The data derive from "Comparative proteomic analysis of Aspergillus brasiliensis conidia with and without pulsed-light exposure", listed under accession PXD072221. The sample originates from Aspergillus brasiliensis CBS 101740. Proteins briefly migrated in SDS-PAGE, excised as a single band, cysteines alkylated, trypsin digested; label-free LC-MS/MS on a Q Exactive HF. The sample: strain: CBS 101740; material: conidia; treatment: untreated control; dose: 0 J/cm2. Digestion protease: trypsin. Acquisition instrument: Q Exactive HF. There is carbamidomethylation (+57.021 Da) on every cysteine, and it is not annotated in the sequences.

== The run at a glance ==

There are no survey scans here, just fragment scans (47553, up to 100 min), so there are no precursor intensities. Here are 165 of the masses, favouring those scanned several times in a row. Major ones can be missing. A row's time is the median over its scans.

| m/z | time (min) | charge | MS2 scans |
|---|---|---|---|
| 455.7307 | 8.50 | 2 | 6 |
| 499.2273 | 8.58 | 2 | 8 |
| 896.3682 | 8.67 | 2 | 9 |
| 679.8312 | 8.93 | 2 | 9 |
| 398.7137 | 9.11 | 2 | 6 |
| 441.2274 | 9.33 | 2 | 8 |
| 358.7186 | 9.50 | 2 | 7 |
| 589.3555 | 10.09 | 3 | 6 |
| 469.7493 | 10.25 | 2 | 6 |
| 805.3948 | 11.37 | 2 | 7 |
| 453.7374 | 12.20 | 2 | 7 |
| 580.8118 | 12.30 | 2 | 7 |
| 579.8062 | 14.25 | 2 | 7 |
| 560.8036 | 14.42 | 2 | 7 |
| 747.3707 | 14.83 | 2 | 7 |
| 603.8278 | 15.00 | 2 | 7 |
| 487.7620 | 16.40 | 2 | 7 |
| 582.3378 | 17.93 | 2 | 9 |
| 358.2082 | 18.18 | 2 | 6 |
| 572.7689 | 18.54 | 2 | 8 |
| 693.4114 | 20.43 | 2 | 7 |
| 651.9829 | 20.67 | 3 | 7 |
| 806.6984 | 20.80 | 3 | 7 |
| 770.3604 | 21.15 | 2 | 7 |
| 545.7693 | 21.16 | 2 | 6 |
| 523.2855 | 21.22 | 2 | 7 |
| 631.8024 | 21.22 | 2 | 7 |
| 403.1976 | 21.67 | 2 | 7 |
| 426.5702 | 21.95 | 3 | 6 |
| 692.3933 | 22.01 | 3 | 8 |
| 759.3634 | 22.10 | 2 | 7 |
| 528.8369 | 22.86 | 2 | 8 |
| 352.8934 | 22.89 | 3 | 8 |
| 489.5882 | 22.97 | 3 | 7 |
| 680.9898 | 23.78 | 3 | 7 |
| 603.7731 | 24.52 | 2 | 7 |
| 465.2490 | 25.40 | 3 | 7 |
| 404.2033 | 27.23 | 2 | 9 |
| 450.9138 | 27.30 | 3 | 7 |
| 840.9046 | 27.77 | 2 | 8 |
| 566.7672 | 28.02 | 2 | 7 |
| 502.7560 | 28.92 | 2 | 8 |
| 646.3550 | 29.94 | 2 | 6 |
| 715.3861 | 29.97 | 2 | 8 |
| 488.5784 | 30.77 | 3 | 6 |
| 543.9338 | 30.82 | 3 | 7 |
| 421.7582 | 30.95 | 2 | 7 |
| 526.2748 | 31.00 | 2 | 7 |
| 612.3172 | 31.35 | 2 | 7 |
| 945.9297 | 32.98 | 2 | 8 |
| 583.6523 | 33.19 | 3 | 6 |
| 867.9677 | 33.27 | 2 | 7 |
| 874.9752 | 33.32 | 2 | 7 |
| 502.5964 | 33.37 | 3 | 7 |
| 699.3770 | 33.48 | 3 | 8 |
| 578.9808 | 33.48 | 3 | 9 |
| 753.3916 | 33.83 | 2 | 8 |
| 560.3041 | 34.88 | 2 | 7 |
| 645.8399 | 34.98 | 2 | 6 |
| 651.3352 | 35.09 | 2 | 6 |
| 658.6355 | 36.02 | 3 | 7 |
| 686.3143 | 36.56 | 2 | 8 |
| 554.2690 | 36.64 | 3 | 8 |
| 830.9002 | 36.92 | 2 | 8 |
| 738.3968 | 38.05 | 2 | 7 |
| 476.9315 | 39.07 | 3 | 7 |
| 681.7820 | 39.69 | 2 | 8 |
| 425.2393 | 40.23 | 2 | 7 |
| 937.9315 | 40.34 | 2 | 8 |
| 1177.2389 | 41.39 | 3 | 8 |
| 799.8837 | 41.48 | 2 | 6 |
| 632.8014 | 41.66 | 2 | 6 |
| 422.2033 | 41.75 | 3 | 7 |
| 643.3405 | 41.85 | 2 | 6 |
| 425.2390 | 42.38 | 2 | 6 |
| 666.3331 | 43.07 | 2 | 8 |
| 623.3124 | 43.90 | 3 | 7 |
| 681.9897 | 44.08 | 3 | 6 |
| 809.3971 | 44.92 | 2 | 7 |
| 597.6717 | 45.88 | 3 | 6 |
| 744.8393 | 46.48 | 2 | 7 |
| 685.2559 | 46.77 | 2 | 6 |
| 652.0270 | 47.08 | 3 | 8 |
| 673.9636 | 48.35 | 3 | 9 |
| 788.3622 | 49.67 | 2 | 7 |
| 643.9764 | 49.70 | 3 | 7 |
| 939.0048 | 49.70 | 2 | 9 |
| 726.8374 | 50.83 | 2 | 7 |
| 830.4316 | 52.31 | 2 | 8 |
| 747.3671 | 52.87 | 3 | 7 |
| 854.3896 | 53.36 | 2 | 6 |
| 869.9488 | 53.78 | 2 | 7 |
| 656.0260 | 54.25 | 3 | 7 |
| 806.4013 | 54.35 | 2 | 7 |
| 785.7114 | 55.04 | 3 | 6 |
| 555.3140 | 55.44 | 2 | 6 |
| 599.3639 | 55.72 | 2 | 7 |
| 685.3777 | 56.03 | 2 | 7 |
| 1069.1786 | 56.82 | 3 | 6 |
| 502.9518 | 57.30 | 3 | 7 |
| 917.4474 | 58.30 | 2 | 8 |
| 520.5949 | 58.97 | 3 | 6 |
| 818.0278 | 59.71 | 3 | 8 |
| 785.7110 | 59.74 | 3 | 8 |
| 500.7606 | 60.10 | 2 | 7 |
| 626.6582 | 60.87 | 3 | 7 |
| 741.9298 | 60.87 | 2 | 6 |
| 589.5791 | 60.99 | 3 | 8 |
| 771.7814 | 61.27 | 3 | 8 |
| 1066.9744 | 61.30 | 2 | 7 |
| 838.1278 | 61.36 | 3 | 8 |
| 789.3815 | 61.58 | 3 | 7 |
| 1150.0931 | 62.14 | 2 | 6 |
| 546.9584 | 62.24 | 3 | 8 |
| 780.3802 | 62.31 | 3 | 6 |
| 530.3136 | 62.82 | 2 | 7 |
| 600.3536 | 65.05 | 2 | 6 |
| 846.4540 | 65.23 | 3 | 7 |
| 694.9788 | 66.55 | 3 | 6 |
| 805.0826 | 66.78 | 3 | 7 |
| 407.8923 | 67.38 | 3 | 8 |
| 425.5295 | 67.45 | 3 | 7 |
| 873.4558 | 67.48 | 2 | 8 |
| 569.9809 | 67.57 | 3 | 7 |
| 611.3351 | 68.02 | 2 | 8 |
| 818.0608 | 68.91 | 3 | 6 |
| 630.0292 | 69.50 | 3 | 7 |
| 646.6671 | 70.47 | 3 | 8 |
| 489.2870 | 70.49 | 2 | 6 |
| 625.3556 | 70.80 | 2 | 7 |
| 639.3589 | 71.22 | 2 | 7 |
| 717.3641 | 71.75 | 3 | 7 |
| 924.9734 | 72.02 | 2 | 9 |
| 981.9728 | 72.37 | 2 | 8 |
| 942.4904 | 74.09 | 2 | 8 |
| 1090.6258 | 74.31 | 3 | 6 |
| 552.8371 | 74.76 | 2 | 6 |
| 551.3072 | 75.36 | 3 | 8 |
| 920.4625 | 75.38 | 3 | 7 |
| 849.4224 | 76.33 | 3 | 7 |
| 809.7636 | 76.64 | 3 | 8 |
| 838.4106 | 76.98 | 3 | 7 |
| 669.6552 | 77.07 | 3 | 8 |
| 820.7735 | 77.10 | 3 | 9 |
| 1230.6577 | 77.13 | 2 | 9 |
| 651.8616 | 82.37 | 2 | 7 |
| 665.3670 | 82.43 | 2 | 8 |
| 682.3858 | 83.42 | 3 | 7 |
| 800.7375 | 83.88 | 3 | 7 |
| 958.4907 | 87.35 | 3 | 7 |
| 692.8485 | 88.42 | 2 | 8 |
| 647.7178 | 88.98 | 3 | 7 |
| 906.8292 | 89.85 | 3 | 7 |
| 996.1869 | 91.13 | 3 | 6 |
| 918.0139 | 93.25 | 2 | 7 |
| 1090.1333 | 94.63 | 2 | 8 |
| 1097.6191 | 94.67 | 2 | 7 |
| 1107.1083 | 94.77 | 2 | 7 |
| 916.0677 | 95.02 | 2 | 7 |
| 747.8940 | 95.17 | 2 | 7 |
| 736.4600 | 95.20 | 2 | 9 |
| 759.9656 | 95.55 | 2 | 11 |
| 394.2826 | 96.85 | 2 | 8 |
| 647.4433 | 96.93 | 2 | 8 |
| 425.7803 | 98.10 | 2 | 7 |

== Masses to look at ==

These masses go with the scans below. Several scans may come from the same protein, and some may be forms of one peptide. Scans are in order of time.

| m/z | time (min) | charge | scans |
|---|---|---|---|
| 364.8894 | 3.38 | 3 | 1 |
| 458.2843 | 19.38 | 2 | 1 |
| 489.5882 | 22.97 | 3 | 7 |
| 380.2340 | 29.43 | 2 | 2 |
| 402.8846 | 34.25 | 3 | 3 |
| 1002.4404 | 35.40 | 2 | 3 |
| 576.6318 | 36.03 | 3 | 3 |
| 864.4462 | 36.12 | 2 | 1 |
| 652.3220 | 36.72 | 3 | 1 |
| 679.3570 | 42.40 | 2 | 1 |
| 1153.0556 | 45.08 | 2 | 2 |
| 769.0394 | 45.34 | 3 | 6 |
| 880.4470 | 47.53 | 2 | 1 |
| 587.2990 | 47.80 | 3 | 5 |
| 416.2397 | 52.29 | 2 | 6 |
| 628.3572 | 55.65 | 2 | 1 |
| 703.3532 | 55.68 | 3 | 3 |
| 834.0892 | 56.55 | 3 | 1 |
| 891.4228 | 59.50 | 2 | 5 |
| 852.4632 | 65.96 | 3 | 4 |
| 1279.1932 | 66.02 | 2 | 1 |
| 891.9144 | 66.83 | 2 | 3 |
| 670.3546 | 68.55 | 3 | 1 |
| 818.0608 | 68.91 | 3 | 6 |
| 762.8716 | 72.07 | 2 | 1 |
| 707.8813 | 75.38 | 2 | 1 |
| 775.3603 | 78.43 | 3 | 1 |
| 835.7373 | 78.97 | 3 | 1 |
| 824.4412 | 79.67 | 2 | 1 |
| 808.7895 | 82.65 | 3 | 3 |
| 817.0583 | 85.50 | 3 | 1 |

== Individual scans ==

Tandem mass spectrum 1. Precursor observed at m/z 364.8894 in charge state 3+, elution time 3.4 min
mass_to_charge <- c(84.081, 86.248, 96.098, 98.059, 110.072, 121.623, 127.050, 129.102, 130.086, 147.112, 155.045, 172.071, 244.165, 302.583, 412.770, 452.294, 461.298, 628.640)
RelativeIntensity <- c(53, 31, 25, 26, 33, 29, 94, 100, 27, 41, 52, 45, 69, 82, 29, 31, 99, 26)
Assignment: GNPPNKLKPK
Confidence in the match: fairly high
Source protein: LTD domain-containing protein (ASPBRDRAFT_61553, A0A1L9V2F2)
Explained peaks: 147.112 [y1], 244.165 [y2], 412.770 [y7^2+], 461.298 [y8^2+], 172.071 [b2], 129.102 [y1-18], 130.086 [y1-17], 155.045 [b2-17], 84.081 [immonium K-17]

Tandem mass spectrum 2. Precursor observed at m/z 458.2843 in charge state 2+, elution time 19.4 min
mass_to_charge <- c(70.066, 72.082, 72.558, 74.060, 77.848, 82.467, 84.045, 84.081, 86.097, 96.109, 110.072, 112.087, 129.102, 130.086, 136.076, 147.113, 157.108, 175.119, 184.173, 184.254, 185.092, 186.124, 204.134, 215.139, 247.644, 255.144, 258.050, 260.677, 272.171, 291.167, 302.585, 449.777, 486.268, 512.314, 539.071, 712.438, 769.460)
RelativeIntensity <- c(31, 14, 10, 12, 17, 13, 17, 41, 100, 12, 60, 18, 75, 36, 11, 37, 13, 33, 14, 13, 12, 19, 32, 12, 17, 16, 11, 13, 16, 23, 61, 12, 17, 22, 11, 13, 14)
Assignment: RIELISGK
Confidence in the match: fairly high
Source protein: UDP-glucose 4-epimerase (ASPBRDRAFT_190464, A0A1L9UZN8)
Explained peaks: 147.113 [y1], 204.134 [y2], 291.167 [y3], 512.314 [b4], 712.438 [b6], 769.460 [b7], 129.102 [y1-18], 130.086 [y1-17], 186.124 [y2-18], 449.777 [prec-17^2+], 84.045 [immonium E-18], 84.081 [immonium K-17], 86.097 [immonium L/I], 112.087 [immonium R-17]

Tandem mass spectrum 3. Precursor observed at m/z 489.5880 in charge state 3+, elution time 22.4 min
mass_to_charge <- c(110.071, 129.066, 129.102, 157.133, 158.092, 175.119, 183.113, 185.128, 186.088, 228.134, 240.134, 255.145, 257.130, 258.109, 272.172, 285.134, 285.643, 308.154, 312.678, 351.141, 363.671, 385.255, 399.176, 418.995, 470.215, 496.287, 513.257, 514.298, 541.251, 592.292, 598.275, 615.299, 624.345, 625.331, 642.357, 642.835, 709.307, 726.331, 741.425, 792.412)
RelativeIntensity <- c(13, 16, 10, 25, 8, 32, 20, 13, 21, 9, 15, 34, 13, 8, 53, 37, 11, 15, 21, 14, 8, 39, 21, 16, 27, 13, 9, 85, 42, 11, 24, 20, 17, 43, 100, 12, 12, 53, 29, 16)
Assignment: FHNAAGQVQELPR
Confidence in the match: high
Source protein: LTD domain-containing protein (ASPBRDRAFT_61553, A0A1L9V2F2)
Explained peaks: 175.119 [y1], 272.172 [y2], 385.255 [y3], 514.298 [y4], 642.357 [y5], 741.425 [y6], 285.134 [b2], 399.176 [b3], 470.215 [b4], 541.251 [b5], 598.275 [b6], 726.331 [b7], 363.671 [b7^2+], 158.092 [y1-17], 255.145 [y2-17], 496.287 [y4-18], 624.345 [y5-18], 625.331 [y5-17], 312.678 [y5-18^2+], 709.307 [b7-17], 513.257 [a5], 129.066 [int. AG], 186.088 [int. NA], 228.134 [int. QV], 258.109 [int. QE], 110.071 [immonium H]

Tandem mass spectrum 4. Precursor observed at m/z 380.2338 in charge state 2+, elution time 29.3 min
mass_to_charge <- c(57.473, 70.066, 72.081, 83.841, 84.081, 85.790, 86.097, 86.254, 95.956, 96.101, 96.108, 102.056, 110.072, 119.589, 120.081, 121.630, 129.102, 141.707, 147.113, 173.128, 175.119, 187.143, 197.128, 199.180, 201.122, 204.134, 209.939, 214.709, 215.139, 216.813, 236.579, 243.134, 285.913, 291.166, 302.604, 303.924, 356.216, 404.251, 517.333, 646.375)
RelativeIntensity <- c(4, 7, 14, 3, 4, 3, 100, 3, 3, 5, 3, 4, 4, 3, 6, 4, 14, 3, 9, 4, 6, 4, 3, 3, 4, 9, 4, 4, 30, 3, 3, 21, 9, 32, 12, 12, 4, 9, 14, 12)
Against scan 2, the neutral mass is about 156.10 Da lighter. Shared peaks include that scan's y1, y2 and y3. Shifted by that mass: that scan's b4 to 356.216 (b3 here).
Assignment: IELISGK
Confidence in the match: high
Source protein: UDP-glucose 4-epimerase (ASPBRDRAFT_190464, A0A1L9UZN8)
Explained peaks: 147.113 [y1], 204.134 [y2], 291.166 [y3], 404.251 [y4], 517.333 [y5], 646.375 [y6], 243.134 [b2], 356.216 [b3], 129.102 [y1-18], 215.139 [a2], 173.128 [int. IS-28], 201.122 [int. IS], 84.081 [immonium K-17], 86.097 [immonium L/I], 102.056 [immonium E]

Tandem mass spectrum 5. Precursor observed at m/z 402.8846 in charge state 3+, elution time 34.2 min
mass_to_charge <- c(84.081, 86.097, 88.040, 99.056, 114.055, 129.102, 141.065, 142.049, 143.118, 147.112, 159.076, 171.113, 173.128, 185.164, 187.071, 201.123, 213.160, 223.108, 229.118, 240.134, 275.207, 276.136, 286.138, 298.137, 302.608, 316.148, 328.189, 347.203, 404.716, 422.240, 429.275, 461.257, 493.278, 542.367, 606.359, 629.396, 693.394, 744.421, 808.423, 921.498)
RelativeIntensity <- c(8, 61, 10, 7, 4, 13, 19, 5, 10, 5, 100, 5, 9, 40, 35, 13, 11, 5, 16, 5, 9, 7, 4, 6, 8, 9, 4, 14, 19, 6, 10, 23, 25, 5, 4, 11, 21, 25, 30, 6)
Assignment: DAVLDSLAM(ox)KK
Confidence in the match: high
Source protein: LTD domain-containing protein (ASPBRDRAFT_61553, A0A1L9V2F2)
Explained peaks: 147.112 [y1], 275.207 [y2], 422.240 [y3], 493.278 [y4], 606.359 [y5], 693.394 [y6], 347.203 [y6^2+], 808.423 [y7], 404.716 [y7^2+], 921.498 [y8], 461.257 [y8^2+], 187.071 [b2], 286.138 [b3], 129.102 [y1-18], 542.367 [y5-64], 629.396 [y6-64], 744.421 [y7-64], 88.040 [a1], 159.076 [a2], 143.118 [int. AV-28], 171.113 [int. AV], 173.128 [int. SL-28], 185.164 [int. VL-28], 201.123 [int. SL], 213.160 [int. VL], 229.118 [int. LD], 276.136 [int. M(ox)K], 298.137 [int. LDS-18], 316.148 [int. LDS], 328.189 [int. VLD], 84.081 [immonium K-17], 86.097 [immonium L/I]

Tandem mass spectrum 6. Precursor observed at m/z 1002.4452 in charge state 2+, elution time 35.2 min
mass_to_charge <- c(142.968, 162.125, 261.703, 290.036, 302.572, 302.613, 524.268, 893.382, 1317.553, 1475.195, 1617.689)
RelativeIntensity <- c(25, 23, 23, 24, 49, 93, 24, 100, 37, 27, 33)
Assignment: AFPAHYEFEDRYEDSK
Confidence in the match: fairly high
Source protein: LTD domain-containing protein (ASPBRDRAFT_61553, A0A1L9V2F2)
Explained peaks: 1317.553 [y10], 1617.689 [y12], 893.382 [y14^2+], 524.268 [b5]

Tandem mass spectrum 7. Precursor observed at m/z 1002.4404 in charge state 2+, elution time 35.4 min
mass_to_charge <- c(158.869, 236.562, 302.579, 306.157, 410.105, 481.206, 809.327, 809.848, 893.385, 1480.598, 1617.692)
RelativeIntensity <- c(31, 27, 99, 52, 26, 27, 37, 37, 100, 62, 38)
Assignment: AFPAHYEFEDRYEDSK
Confidence in the match: low
Source protein: LTD domain-containing protein (ASPBRDRAFT_61553, A0A1L9V2F2), if the peptide is right
Explained peaks: 1480.598 [y11], 1617.692 [y12], 893.385 [y14^2+], 306.157 [int. PAH]

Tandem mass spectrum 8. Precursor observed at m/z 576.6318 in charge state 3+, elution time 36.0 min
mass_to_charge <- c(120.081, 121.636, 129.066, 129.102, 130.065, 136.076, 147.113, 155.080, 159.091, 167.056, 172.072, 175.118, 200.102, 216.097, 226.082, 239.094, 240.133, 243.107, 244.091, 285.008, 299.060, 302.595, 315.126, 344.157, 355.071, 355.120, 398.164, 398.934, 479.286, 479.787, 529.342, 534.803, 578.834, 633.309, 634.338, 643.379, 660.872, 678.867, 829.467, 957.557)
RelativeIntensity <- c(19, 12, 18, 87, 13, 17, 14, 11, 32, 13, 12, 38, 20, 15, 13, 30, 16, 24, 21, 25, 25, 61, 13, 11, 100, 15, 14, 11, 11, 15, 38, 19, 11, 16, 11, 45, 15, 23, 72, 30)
Assignment: AGNEAEAQKWNGALLR
Confidence in the match: high
Source protein: UDP-glucose 4-epimerase (ASPBRDRAFT_190464, A0A1L9UZN8)
Explained peaks: 175.118 [y1], 529.342 [y5], 643.379 [y6], 829.467 [y7], 957.557 [y8], 479.286 [y8^2+], 578.834 [y10^2+], 678.867 [y12^2+], 129.066 [b2], 243.107 [b3], 534.803 [y9-17^2+], 634.338 [y11-18^2+], 226.082 [b3-17], 355.120 [b4-17], 315.126 [int. NEA], 159.091 [immonium W]

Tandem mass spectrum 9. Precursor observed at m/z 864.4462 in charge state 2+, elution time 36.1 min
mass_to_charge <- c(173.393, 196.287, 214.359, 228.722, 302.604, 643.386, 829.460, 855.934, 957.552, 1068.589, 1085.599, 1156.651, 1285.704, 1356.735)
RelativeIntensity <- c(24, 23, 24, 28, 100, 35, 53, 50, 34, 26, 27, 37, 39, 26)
The same neutral mass as scan 8, in a different charge state and at about the same time. Shared peaks include scan 8's y6, y7 and y8.
Assignment: AGNEAEAQKWNGALLR
Confidence in the match: fairly high
Source protein: UDP-glucose 4-epimerase (ASPBRDRAFT_190464, A0A1L9UZN8)
Explained peaks: 643.386 [y6], 829.460 [y7], 957.552 [y8], 1085.599 [y9], 1156.651 [y10], 1285.704 [y11], 1356.735 [y12], 1068.589 [y9-17], 855.934 [prec-17^2+]

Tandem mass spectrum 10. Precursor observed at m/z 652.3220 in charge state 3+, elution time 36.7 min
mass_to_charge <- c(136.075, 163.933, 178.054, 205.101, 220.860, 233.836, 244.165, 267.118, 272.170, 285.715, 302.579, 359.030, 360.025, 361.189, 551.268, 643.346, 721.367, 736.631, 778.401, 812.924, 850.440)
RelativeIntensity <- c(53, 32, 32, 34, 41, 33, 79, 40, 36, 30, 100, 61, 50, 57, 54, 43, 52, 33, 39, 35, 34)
Assignment: HRDAAVAAFGAIM(ox)DGPDPK
Confidence in the match: very low
Source protein: Importin-95 (ASPBRDRAFT_27253, A0A1L9UR95), if the peptide is right
Explained peaks: 244.165 [y2], 205.101 [b3^2+], 551.268 [b5], 721.367 [b7], 361.189 [b7^2+]

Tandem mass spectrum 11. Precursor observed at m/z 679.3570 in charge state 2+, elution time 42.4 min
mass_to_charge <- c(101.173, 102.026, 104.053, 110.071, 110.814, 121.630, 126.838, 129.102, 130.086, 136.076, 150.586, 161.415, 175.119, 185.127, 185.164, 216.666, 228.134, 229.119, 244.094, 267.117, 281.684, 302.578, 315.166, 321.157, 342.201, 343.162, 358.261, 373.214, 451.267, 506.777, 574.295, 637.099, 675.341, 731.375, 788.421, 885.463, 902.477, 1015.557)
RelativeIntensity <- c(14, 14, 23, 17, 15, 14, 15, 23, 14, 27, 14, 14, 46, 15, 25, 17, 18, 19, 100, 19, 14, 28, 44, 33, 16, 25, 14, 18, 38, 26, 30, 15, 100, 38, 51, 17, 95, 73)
Assignment: AGDVLNLTSNPTR
Confidence in the match: high
Source protein: UDP-glucose 4-epimerase (ASPBRDRAFT_190464, A0A1L9UZN8)
Explained peaks: 175.119 [y1], 373.214 [y3], 574.295 [y5], 675.341 [y6], 788.421 [y7], 902.477 [y8], 1015.557 [y9], 244.094 [b3], 343.162 [b4], 315.166 [a4], 228.134 [int. LN]

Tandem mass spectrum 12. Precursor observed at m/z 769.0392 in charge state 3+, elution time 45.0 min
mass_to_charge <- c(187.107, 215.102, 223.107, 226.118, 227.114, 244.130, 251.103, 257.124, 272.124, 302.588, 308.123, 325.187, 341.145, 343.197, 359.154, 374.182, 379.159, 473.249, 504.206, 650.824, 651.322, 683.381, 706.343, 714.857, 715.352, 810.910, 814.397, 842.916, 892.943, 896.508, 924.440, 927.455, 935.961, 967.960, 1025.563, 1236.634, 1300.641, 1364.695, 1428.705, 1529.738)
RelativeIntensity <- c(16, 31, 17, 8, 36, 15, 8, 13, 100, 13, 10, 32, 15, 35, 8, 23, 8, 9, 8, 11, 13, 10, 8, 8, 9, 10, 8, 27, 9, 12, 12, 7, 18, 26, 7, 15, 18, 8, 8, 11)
Assignment: VDGVSYGAQQGAM(ox)EGRPIVFAH
Confidence in the match: high
Source protein: LTD domain-containing protein (ASPBRDRAFT_61553, A0A1L9V2F2)
Explained peaks: 227.114 [y2], 374.182 [y3], 473.249 [y4], 683.381 [y6], 896.508 [y8], 1025.563 [y9], 1300.641 [y12], 650.824 [y12^2+], 1428.705 [y13], 714.857 [y13^2+], 814.397 [y15^2+], 842.916 [y16^2+], 924.440 [y17^2+], 967.960 [y18^2+], 215.102 [b2], 272.124 [b3], 1364.695 [y13-64], 706.343 [y13-17^2+], 810.910 [y16-64^2+], 935.961 [y18-64^2+], 187.107 [a2], 244.130 [a3], 223.107 [int. SY-28], 251.103 [int. SY], 257.124 [int. QQ], 308.123 [int. SYG], 359.154 [int. DGVS], 379.159 [int. SYGA], 651.322 [y12^2+ isotope], 715.352 [y13^2+ isotope]

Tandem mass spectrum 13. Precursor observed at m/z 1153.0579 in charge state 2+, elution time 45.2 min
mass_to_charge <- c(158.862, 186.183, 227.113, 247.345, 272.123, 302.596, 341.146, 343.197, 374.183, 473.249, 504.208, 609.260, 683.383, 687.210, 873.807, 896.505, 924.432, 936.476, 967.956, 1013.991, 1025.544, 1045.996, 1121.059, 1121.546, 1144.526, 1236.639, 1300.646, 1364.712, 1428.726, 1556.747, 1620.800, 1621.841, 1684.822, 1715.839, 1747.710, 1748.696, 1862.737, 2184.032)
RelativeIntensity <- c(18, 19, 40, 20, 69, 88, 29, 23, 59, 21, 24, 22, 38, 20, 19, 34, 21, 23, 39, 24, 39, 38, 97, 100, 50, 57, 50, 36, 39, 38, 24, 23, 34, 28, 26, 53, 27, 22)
Same neutral mass as scan 12, at another charge and at about the same time. The peaks in common include scan 12's y4, y6, y8, y9, y12, y13, y17^2+ and y18^2+.
Assignment: VDGVSYGAQQGAM(ox)EGRPIVFAH
Confidence in the match: high
Source protein: LTD domain-containing protein (ASPBRDRAFT_61553, A0A1L9V2F2)
Explained peaks: 227.113 [y2], 374.183 [y3], 473.249 [y4], 683.383 [y6], 896.505 [y8], 1025.544 [y9], 1300.646 [y12], 1428.726 [y13], 1556.747 [y14], 1684.822 [y16], 924.432 [y17^2+], 967.956 [y18^2+], 1045.996 [y20^2+], 272.123 [b3], 1236.639 [y12-64], 1144.526 [prec-17^2+]

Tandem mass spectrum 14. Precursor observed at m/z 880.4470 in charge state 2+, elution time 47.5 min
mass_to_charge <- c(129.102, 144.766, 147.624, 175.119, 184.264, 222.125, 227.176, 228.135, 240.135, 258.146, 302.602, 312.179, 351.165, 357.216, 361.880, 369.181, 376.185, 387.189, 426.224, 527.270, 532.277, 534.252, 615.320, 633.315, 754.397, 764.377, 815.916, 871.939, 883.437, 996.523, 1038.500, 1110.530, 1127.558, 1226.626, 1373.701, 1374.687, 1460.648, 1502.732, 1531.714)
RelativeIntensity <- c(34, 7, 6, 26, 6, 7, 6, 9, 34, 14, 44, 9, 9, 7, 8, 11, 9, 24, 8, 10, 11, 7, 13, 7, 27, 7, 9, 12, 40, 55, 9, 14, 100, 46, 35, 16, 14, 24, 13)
Assignment: EKEFVMLENLTNHR
Confidence in the match: high
Source protein: LTD domain-containing protein (ASPBRDRAFT_61553, A0A1L9V2F2)
Explained peaks: 175.119 [y1], 312.179 [y2], 426.224 [y3], 527.270 [y4], 754.397 [y6], 883.437 [y7], 996.523 [y8], 1127.558 [y9], 1226.626 [y10], 1373.701 [y11], 1502.732 [y12], 815.916 [y13^2+], 258.146 [b2], 387.189 [b3], 534.252 [b4], 633.315 [b5], 764.377 [b6], 1110.530 [y9-17], 240.135 [b2-18], 369.181 [b3-18], 615.320 [b5-18], 871.939 [prec-17^2+], 228.135 [int. NL], 376.185 [int. EFV]

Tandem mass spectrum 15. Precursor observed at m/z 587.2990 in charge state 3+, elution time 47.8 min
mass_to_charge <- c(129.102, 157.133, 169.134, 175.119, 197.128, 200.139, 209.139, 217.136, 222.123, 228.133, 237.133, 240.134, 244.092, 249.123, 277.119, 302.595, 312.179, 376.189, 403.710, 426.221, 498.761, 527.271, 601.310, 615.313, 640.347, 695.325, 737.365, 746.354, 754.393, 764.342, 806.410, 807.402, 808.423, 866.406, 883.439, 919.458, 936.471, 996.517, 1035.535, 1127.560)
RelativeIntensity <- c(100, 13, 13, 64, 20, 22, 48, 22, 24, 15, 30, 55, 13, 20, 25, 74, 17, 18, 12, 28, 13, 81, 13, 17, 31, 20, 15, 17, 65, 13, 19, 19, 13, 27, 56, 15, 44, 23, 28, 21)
Same neutral mass as scan 14, in a different charge state and at about the same time. Recurring here: that scan's y1, y2, y3, y4, y6, y7, y8 and y9.
Assignment: EKEFVMLENLTNHR
Confidence in the match: high
Source protein: LTD domain-containing protein (ASPBRDRAFT_61553, A0A1L9V2F2)
Explained peaks: 175.119 [y1], 312.179 [y2], 426.221 [y3], 527.271 [y4], 640.347 [y5], 754.393 [y6], 883.439 [y7], 996.517 [y8], 498.761 [y8^2+], 1127.560 [y9], 737.365 [y6-17], 866.406 [y7-17], 807.402 [y13-17^2+], 240.134 [b2-18], 615.313 [b5-18], 746.354 [b6-18], 200.139 [int. NL-28], 228.133 [int. NL], 244.092 [int. EN], 249.123 [int. EF-28], 277.119 [int. EF], 376.189 [int. EFV]

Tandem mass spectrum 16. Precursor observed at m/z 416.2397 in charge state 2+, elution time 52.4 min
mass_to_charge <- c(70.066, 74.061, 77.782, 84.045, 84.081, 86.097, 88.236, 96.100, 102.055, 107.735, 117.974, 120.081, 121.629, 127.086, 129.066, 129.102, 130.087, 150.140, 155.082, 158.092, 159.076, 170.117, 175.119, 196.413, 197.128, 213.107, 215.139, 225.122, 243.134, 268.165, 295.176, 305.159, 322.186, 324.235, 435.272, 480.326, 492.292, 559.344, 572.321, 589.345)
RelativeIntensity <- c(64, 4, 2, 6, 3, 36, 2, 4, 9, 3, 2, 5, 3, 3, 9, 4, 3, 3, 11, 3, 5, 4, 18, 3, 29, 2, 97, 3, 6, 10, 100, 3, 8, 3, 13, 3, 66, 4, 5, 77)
Assignment: EIPGLFR
Confidence in the match: high
Source protein: LTD domain-containing protein (ASPBRDRAFT_61553, A0A1L9V2F2)
Explained peaks: 175.119 [y1], 322.186 [y2], 435.272 [y3], 492.292 [y4], 589.345 [y5], 295.176 [y5^2+], 243.134 [b2], 158.092 [y1-17], 305.159 [y2-17], 572.321 [y5-17], 225.122 [b2-18], 102.055 [a1], 215.139 [a2], 127.086 [int. PG-28], 155.082 [int. PG], 268.165 [int. IPG], 70.066 [immonium P], 84.045 [immonium E-18], 86.097 [immonium L/I], 120.081 [immonium F]

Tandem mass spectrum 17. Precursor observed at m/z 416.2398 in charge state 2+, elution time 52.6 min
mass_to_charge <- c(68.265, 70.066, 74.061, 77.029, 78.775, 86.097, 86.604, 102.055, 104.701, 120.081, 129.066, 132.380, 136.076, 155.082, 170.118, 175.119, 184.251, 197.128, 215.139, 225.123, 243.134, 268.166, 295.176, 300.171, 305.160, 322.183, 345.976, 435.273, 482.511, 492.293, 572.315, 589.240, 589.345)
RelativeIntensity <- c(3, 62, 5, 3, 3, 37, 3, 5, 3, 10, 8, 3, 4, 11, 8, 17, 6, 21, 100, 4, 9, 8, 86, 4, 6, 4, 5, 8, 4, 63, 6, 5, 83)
The same precursor as scan 16 and at about the same time. The peaks in common include that scan's b2, y1, y2, y3, y4, y5 and y5^2+.
Assignment: EIPGLFR
Confidence in the match: high
Source protein: LTD domain-containing protein (ASPBRDRAFT_61553, A0A1L9V2F2)
Explained peaks: 175.119 [y1], 322.183 [y2], 435.273 [y3], 492.293 [y4], 589.345 [y5], 295.176 [y5^2+], 243.134 [b2], 305.160 [y2-17], 572.315 [y5-17], 225.123 [b2-18], 102.055 [a1], 215.139 [a2], 155.082 [int. PG], 268.166 [int. IPG], 70.066 [immonium P], 86.097 [immonium L/I], 120.081 [immonium F]

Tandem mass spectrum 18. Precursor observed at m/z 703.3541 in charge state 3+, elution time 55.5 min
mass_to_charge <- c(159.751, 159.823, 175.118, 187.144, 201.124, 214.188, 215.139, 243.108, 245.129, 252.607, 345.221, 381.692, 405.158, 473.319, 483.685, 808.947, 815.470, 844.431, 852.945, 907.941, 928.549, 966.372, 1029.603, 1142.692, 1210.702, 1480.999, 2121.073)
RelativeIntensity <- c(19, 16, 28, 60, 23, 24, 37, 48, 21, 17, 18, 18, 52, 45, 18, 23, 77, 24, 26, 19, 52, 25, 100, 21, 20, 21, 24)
Assignment: CPFSSNGDTITLLNDKGLR
Confidence in the match: high
Source protein: LTD domain-containing protein (ASPBRDRAFT_61553, A0A1L9V2F2)
Explained peaks: 175.118 [y1], 345.221 [y3], 473.319 [y4], 815.470 [y7], 928.549 [y8], 1029.603 [y9], 1142.692 [y10], 808.947 [y15^2+], 405.158 [b3], 966.372 [b9], 187.144 [int. TI-28], 215.139 [int. TI], 245.129 [int. PF]

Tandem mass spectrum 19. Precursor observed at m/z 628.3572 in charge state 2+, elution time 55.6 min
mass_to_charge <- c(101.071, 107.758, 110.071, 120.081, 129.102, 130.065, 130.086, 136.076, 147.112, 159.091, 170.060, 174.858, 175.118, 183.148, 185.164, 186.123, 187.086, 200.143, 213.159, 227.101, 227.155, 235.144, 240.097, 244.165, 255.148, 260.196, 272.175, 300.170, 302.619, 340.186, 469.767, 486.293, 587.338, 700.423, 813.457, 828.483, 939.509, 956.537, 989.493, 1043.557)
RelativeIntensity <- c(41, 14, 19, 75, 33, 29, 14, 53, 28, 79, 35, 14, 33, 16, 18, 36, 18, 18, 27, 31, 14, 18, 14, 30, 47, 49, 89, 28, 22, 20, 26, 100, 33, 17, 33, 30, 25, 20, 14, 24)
Assignment: WLQQITPEIK
Confidence in the match: high
Source protein: Importin-95 (ASPBRDRAFT_27253, A0A1L9UR95)
Explained peaks: 147.112 [y1], 260.196 [y2], 486.293 [y4], 587.338 [y5], 700.423 [y6], 828.483 [y7], 956.537 [y8], 300.170 [b2], 129.102 [y1-18], 130.086 [y1-17], 939.509 [y8-17], 469.767 [y8-18^2+], 272.175 [a2], 227.101 [int. PE], 340.186 [int. PEI], 101.071 [immonium Q], 159.091 [immonium W]

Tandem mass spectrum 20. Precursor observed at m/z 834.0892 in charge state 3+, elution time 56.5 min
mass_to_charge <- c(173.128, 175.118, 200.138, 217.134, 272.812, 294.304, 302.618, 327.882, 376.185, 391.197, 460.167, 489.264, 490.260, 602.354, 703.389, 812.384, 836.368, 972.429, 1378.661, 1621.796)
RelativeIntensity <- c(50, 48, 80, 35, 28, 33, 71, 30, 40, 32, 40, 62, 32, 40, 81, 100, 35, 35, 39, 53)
Assignment: KFDVTKCPFSSNGDTITLLNDK
Confidence in the match: fairly high
Source protein: LTD domain-containing protein (ASPBRDRAFT_61553, A0A1L9V2F2)
Explained peaks: 376.185 [y3], 489.264 [y4], 602.354 [y5], 703.389 [y6], 1621.796 [y15], 391.197 [b3], 490.260 [b4]

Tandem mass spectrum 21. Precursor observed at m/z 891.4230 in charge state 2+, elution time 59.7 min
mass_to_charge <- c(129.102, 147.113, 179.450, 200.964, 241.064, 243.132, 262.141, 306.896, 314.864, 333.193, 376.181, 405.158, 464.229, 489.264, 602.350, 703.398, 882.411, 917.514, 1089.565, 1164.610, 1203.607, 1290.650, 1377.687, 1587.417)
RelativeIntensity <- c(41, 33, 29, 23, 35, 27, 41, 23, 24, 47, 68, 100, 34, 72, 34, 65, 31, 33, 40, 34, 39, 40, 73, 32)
Compared with scan 18, the neutral mass is about 326.21 Da lighter. Recurring here: scan 18's b3. Shifted by that mass: that scan's y4 to 147.113 (y1 here), y7 to 489.264 (y4 here), y8 to 602.350 (y5 here), y9 to 703.398 (y6 here).
Assignment: CPFSSNGDTITLLNDK
Confidence in the match: high
Source protein: LTD domain-containing protein (ASPBRDRAFT_61553, A0A1L9V2F2)
Explained peaks: 147.113 [y1], 262.141 [y2], 376.181 [y3], 489.264 [y4], 602.350 [y5], 703.398 [y6], 917.514 [y8], 1089.565 [y10], 1203.607 [y11], 1290.650 [y12], 1377.687 [y13], 405.158 [b3], 129.102 [y1-18], 882.411 [prec-18^2+]

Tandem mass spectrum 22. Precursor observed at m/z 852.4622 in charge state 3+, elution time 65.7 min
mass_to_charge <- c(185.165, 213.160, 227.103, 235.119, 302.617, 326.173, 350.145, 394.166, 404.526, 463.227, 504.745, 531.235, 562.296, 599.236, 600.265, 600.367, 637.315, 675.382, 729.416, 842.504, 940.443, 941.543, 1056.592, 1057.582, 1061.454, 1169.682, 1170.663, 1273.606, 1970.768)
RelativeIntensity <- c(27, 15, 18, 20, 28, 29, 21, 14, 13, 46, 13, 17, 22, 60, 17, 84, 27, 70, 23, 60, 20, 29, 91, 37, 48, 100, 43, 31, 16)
Assignment: VLPHDIPGTNNDIIDVLEPEVKK
Confidence in the match: fairly high
Source protein: LTD domain-containing protein (ASPBRDRAFT_61553, A0A1L9V2F2)
Explained peaks: 600.367 [y5], 729.416 [y6], 842.504 [y7], 1056.592 [y9], 1169.682 [y10], 213.160 [b2], 562.296 [b5], 675.382 [b6], 1273.606 [b12], 637.315 [b12^2+], 185.165 [a2], 227.103 [int. EP], 235.119 [int. PH], 326.173 [int. DIP], 350.145 [int. PHD], 463.227 [int. LPHD]

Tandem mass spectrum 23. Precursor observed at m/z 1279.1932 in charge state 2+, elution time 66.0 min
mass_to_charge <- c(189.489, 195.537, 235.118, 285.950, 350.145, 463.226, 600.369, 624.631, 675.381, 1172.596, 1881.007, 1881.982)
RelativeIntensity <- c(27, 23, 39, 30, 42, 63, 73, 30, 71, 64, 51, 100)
Assignment: VLPHDIPGTNNDIIDVLEPEVKK with an M+2 precursor
Confidence in the match: low
Could also be: VLPHDIPGTNN(deam)DIIDVLEPEVKK with an M+1 precursor [very low]; VLPHDIPGTN(deam)NDIIDVLEPEVKK with an M+1 precursor [very low]
Source protein: LTD domain-containing protein (ASPBRDRAFT_61553, A0A1L9V2F2), if the peptide is right
Explained peaks (first sequence): 600.369 [y5], 1881.007 [y17], 675.381 [b6], 350.145 [int. PHD]

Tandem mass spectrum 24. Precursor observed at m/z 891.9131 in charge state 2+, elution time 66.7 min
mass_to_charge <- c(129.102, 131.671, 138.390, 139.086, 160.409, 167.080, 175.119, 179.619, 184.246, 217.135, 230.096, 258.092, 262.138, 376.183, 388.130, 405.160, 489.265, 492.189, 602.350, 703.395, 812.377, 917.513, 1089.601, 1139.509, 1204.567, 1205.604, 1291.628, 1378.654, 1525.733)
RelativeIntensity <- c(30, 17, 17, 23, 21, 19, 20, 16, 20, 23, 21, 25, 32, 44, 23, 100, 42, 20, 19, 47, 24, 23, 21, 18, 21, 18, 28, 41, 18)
Against scan 21, this peptide measures about 0.98 Da heavier. The peaks in common include that scan's b3, y2, y3, y4, y5, y6 and y8. Shifted by that mass: that scan's y12 to 1291.628, y13 to 1378.654.
Assignment: CPFSSN(deam)GDTITLLNDK
Confidence in the match: fairly high
Source protein: LTD domain-containing protein (ASPBRDRAFT_61553, A0A1L9V2F2)
Explained peaks: 262.138 [y2], 376.183 [y3], 489.265 [y4], 602.350 [y5], 703.395 [y6], 917.513 [y8], 1291.628 [y12], 1378.654 [y13], 1525.733 [y14], 258.092 [b2], 405.160 [b3], 492.189 [b4], 129.102 [y1-18], 230.096 [a2]

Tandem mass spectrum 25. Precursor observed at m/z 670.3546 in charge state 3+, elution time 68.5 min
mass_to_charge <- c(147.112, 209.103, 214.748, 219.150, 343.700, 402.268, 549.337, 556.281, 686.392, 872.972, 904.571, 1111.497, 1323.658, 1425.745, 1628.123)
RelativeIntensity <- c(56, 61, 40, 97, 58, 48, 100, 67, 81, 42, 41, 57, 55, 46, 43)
Assignment: VFEAHPDIDSVIHFAALK
Confidence in the match: fairly high
Source protein: UDP-glucose 4-epimerase (ASPBRDRAFT_190464, A0A1L9UZN8)
Explained peaks: 147.112 [y1], 402.268 [y4], 549.337 [y5], 686.392 [y6], 343.700 [y6^2+], 1111.497 [b10], 1323.658 [b12], 219.150 [a2], 209.103 [int. AH]

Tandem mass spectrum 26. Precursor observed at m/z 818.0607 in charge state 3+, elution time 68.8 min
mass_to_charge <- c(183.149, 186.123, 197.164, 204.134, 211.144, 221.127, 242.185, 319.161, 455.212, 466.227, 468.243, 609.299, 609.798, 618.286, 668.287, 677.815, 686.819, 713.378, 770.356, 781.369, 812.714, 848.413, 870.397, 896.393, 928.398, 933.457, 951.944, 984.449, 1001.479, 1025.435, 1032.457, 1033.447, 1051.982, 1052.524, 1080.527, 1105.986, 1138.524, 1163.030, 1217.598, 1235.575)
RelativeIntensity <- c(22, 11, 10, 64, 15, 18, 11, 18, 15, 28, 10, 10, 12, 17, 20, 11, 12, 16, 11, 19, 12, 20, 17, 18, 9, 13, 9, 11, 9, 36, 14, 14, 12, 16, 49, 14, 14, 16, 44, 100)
Assignment: KLENLDYGFHPIEDLSDFDGK
Confidence in the match: high
Source protein: LTD domain-containing protein (ASPBRDRAFT_61553, A0A1L9V2F2)
Explained peaks: 204.134 [y2], 319.161 [y3], 466.227 [y4], 668.287 [y6], 781.369 [y7], 896.393 [y8], 1025.435 [y9], 1138.524 [y10], 1235.575 [y11], 618.286 [y11^2+], 686.819 [y12^2+], 870.397 [y15^2+], 984.449 [y17^2+], 1105.986 [y19^2+], 242.185 [b2], 713.378 [b6], 933.457 [b8], 1080.527 [b9], 1217.598 [b10], 609.299 [b10^2+], 186.123 [y2-18], 677.815 [y12-18^2+], 1032.457 [y18-18^2+], 468.243 [b4-17], 183.149 [int. PI-28], 211.144 [int. PI], 455.212 [int. PIED], 609.798 [b10^2+ isotope]

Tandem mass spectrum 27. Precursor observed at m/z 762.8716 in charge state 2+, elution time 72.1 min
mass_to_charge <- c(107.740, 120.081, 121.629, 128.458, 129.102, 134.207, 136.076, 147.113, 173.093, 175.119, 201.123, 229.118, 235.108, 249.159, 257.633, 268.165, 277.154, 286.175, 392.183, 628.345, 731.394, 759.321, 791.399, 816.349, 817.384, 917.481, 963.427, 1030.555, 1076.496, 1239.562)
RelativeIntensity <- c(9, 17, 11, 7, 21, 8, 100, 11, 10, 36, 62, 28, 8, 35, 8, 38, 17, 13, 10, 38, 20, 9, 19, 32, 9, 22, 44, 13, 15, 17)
Assignment: ATIYLFGSM(diox)FNTK
Confidence in the match: fairly high
Source protein: LTD domain-containing protein (ASPBRDRAFT_61553, A0A1L9V2F2)
Explained peaks: 147.113 [y1], 759.321 [y6], 816.349 [y7], 963.427 [y8], 1076.496 [y9], 1239.562 [y10], 173.093 [b2], 286.175 [b3], 129.102 [y1-18], 268.165 [b3-18], 249.159 [int. IY-28], 277.154 [int. IY], 120.081 [immonium F], 136.076 [immonium Y]

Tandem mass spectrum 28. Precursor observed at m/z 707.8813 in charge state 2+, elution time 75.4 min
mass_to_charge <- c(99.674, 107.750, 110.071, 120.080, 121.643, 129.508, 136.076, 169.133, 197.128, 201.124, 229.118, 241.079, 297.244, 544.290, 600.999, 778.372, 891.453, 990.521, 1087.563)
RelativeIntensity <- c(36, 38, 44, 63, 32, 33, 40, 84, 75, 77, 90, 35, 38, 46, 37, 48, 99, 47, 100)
Assignment: EVVPVLLQAMCR
Confidence in the match: fairly high
Source protein: Importin-95 (ASPBRDRAFT_27253, A0A1L9UR95)
Explained peaks: 778.372 [y6], 891.453 [y7], 990.521 [y8], 544.290 [y9^2+], 229.118 [b2], 201.124 [a2], 169.133 [int. VP-28], 197.128 [int. VP]

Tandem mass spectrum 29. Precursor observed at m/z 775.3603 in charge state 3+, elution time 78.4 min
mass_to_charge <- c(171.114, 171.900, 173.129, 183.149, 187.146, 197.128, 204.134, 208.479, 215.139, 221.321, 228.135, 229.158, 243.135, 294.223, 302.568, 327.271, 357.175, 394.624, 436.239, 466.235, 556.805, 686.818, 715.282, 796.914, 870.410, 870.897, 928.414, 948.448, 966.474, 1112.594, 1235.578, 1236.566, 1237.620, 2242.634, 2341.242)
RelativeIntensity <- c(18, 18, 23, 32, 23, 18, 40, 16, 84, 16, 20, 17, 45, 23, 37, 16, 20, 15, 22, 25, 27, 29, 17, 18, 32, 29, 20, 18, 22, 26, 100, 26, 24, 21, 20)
Compared with scan 26, this peptide measures about 128.10 Da lighter. The peaks in common include that scan's y2, y4, y11, y12^2+ and y15^2+.
Assignment: LENLDYGFHPIEDLSDFDGK
Confidence in the match: fairly high
Source protein: LTD domain-containing protein (ASPBRDRAFT_61553, A0A1L9V2F2)
Explained peaks: 204.134 [y2], 466.235 [y4], 1235.578 [y11], 686.818 [y12^2+], 870.410 [y15^2+], 243.135 [b2], 357.175 [b3], 215.139 [a2]

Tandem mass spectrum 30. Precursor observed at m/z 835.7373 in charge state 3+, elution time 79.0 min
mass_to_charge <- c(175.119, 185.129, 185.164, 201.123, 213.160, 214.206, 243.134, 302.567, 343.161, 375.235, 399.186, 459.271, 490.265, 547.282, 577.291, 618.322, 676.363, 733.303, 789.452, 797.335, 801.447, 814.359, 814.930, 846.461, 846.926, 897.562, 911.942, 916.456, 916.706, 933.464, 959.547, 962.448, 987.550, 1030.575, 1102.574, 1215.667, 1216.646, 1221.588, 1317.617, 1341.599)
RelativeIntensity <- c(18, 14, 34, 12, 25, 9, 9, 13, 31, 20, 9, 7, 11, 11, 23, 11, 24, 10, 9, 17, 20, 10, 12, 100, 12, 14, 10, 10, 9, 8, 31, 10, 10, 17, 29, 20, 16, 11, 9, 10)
Assignment: ALENQEEPGLCSM(ox)AIGLVSDISR
Confidence in the match: high
Source protein: Importin-95 (ASPBRDRAFT_27253, A0A1L9UR95)
Explained peaks: 175.119 [y1], 375.235 [y3], 490.265 [y4], 577.291 [y5], 676.363 [y6], 789.452 [y7], 846.461 [y8], 959.547 [y9], 1030.575 [y10], 185.129 [b2], 814.359 [b7], 797.335 [b7-17], 185.164 [int. LV-28], 201.123 [int. IS], 213.160 [int. LV], 243.134 [int. LE]

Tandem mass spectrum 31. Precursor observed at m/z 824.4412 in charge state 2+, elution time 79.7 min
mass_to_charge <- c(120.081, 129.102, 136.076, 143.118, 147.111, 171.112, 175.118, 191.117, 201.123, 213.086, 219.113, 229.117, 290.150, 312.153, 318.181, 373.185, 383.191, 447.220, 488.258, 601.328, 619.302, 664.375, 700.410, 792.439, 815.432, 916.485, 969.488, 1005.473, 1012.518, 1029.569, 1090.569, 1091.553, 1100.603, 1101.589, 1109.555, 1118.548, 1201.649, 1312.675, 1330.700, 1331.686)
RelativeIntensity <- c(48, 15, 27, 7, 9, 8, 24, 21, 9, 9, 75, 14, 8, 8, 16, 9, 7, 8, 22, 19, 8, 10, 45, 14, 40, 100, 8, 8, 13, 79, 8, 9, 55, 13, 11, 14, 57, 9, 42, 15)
Assignment: FAVETAITDVINAQR
Confidence in the match: high
Source protein: UDP-glucose 4-epimerase (ASPBRDRAFT_190464, A0A1L9UZN8)
Explained peaks: 175.118 [y1], 488.258 [y4], 700.410 [y6], 815.432 [y7], 916.485 [y8], 1029.569 [y9], 1100.603 [y10], 1201.649 [y11], 601.328 [y11^2+], 1330.700 [y12], 219.113 [b2], 318.181 [b3], 447.220 [b4], 619.302 [b6], 1312.675 [y12-18], 191.117 [a2], 143.118 [int. AV-28], 171.112 [int. AV], 201.123 [int. VE-28], 229.117 [int. VE], 120.081 [immonium F]

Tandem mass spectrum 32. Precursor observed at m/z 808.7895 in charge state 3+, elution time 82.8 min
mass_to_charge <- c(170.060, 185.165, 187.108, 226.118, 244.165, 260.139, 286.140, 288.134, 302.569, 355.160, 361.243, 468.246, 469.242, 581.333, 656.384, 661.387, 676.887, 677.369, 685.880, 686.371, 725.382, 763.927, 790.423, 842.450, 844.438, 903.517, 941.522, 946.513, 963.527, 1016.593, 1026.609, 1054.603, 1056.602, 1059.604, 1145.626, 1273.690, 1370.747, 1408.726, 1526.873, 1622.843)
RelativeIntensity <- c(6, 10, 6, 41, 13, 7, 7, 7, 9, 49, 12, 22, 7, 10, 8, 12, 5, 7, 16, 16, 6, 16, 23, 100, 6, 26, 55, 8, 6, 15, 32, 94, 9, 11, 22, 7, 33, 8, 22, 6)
Assignment: R(me)VVTWADVLPQEIIENSVTIK
Confidence in the match: medium
Could also be: RVVTWAD(me)VLPQEIIENSVTIK [very low]
Source protein: LTD domain-containing protein (ASPBRDRAFT_61553, A0A1L9V2F2)
Explained peaks (first sequence): 361.243 [y3], 661.387 [y6], 790.423 [y7], 903.517 [y8], 1016.593 [y9], 1145.626 [y10], 1273.690 [y11], 1370.747 [y12], 685.880 [y12^2+], 656.384 [b5], 842.450 [b7], 941.522 [b8], 1054.603 [b9], 677.369 [y12-17^2+], 1026.609 [a9], 187.108 [int. SV], 226.118 [int. PQ], 260.139 [int. TW-28], 286.140 [int. ADV], 288.134 [int. TW], 355.160 [int. PQE], 468.246 [int. LPQE]

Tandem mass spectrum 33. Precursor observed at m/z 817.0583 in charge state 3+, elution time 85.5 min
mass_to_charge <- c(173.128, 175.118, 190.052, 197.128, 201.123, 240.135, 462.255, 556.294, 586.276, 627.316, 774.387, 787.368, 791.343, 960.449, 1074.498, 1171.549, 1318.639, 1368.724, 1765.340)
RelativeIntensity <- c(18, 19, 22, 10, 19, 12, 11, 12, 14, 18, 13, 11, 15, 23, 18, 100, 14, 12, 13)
Assignment: ATM(ox)GVIGDLADAFPNGEFAAYFR
Confidence in the match: fairly high
Source protein: Importin-95 (ASPBRDRAFT_27253, A0A1L9UR95)
Explained peaks: 175.118 [y1], 556.294 [y4], 627.316 [y5], 774.387 [y6], 960.449 [y8], 1074.498 [y9], 1171.549 [y10], 586.276 [y10^2+], 1318.639 [y11]

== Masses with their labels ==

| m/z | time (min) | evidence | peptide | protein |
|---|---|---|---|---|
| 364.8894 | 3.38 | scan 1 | GNPPNKLKPK | LTD domain-containing protein (A0A1L9V2F2) |
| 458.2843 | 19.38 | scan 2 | RIELISGK | UDP-glucose 4-epimerase (A0A1L9UZN8) |
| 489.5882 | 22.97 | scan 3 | FHNAAGQVQELPR | LTD domain-containing protein (A0A1L9V2F2) |
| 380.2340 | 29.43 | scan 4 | IELISGK | UDP-glucose 4-epimerase (A0A1L9UZN8) |
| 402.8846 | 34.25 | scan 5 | DAVLDSLAM(ox)KK | LTD domain-containing protein (A0A1L9V2F2) |
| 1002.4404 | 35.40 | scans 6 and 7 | AFPAHYEFEDRYEDSK | LTD domain-containing protein (A0A1L9V2F2) |
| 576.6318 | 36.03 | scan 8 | AGNEAEAQKWNGALLR | UDP-glucose 4-epimerase (A0A1L9UZN8) |
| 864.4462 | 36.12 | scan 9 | AGNEAEAQKWNGALLR | UDP-glucose 4-epimerase (A0A1L9UZN8) |
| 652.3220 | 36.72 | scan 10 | HRDAAVAAFGAIM(ox)DGPDPK (only a guess) | Importin-95 (A0A1L9UR95), if the peptide is right |
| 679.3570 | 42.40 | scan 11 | AGDVLNLTSNPTR | UDP-glucose 4-epimerase (A0A1L9UZN8) |
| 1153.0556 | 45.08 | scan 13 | VDGVSYGAQQGAM(ox)EGRPIVFAH | LTD domain-containing protein (A0A1L9V2F2) |
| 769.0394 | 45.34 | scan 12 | VDGVSYGAQQGAM(ox)EGRPIVFAH | LTD domain-containing protein (A0A1L9V2F2) |
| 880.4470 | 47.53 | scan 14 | EKEFVMLENLTNHR | LTD domain-containing protein (A0A1L9V2F2) |
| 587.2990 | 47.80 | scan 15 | EKEFVMLENLTNHR | LTD domain-containing protein (A0A1L9V2F2) |
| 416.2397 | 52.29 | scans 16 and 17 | EIPGLFR | LTD domain-containing protein (A0A1L9V2F2) |
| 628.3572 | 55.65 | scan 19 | WLQQITPEIK | Importin-95 (A0A1L9UR95) |
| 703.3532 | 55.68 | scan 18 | CPFSSNGDTITLLNDKGLR | LTD domain-containing protein (A0A1L9V2F2) |
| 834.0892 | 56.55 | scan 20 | KFDVTKCPFSSNGDTITLLNDK | LTD domain-containing protein (A0A1L9V2F2) |
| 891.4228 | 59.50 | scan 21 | CPFSSNGDTITLLNDK | LTD domain-containing protein (A0A1L9V2F2) |
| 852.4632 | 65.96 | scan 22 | VLPHDIPGTNNDIIDVLEPEVKK | LTD domain-containing protein (A0A1L9V2F2) |
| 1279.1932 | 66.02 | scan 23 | VLPHDIPGTNNDIIDVLEPEVKK with an M+2 precursor (only a guess) | LTD domain-containing protein (A0A1L9V2F2), if the peptide is right |
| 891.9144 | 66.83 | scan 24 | CPFSSN(deam)GDTITLLNDK | LTD domain-containing protein (A0A1L9V2F2) |
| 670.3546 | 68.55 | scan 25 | VFEAHPDIDSVIHFAALK | UDP-glucose 4-epimerase (A0A1L9UZN8) |
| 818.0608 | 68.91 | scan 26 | KLENLDYGFHPIEDLSDFDGK | LTD domain-containing protein (A0A1L9V2F2) |
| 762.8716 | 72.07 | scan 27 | ATIYLFGSM(diox)FNTK | LTD domain-containing protein (A0A1L9V2F2) |
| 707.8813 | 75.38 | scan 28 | EVVPVLLQAMCR | Importin-95 (A0A1L9UR95) |
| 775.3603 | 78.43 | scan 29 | LENLDYGFHPIEDLSDFDGK | LTD domain-containing protein (A0A1L9V2F2) |
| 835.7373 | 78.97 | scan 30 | ALENQEEPGLCSM(ox)AIGLVSDISR | Importin-95 (A0A1L9UR95) |
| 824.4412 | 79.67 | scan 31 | FAVETAITDVINAQR | UDP-glucose 4-epimerase (A0A1L9UZN8) |
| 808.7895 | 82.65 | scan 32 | R(me)VVTWADVLPQEIIENSVTIK (site uncertain) | LTD domain-containing protein (A0A1L9V2F2) |
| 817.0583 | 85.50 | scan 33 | ATM(ox)GVIGDLADAFPNGEFAAYFR | Importin-95 (A0A1L9UR95) |

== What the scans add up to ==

- Scans 1, 3, 5, 6, 12, 13, 14, 15, 16, 17, 18, 20, 21, 22, 24, 26, 27, 29 and 32: 15 peptides of LTD domain-containing protein (ASPBRDRAFT_61553, A0A1L9V2F2). These scans cover residues 11-26, 55-71, 101-121, 138-160, 166-178, 239-259, 272-285 and 293-362 of its 362 residues. Scans 7 and 23 may belong here too.
- Scans 2, 4, 8, 9, 11, 25 and 31: 6 peptides of UDP-glucose 4-epimerase (ASPBRDRAFT_190464, A0A1L9UZN8). These scans cover residues 46-53, 71-88, 161-175, 181-196 and 314-326 of its 371 residues.
- Scans 19, 28, 30 and 33: 4 peptides of Importin-95 (ASPBRDRAFT_27253, A0A1L9UR95). These scans cover residues 80-89, 324-335, 651-673 and 805-827 of its 872 residues. Scan 10 may belong here too.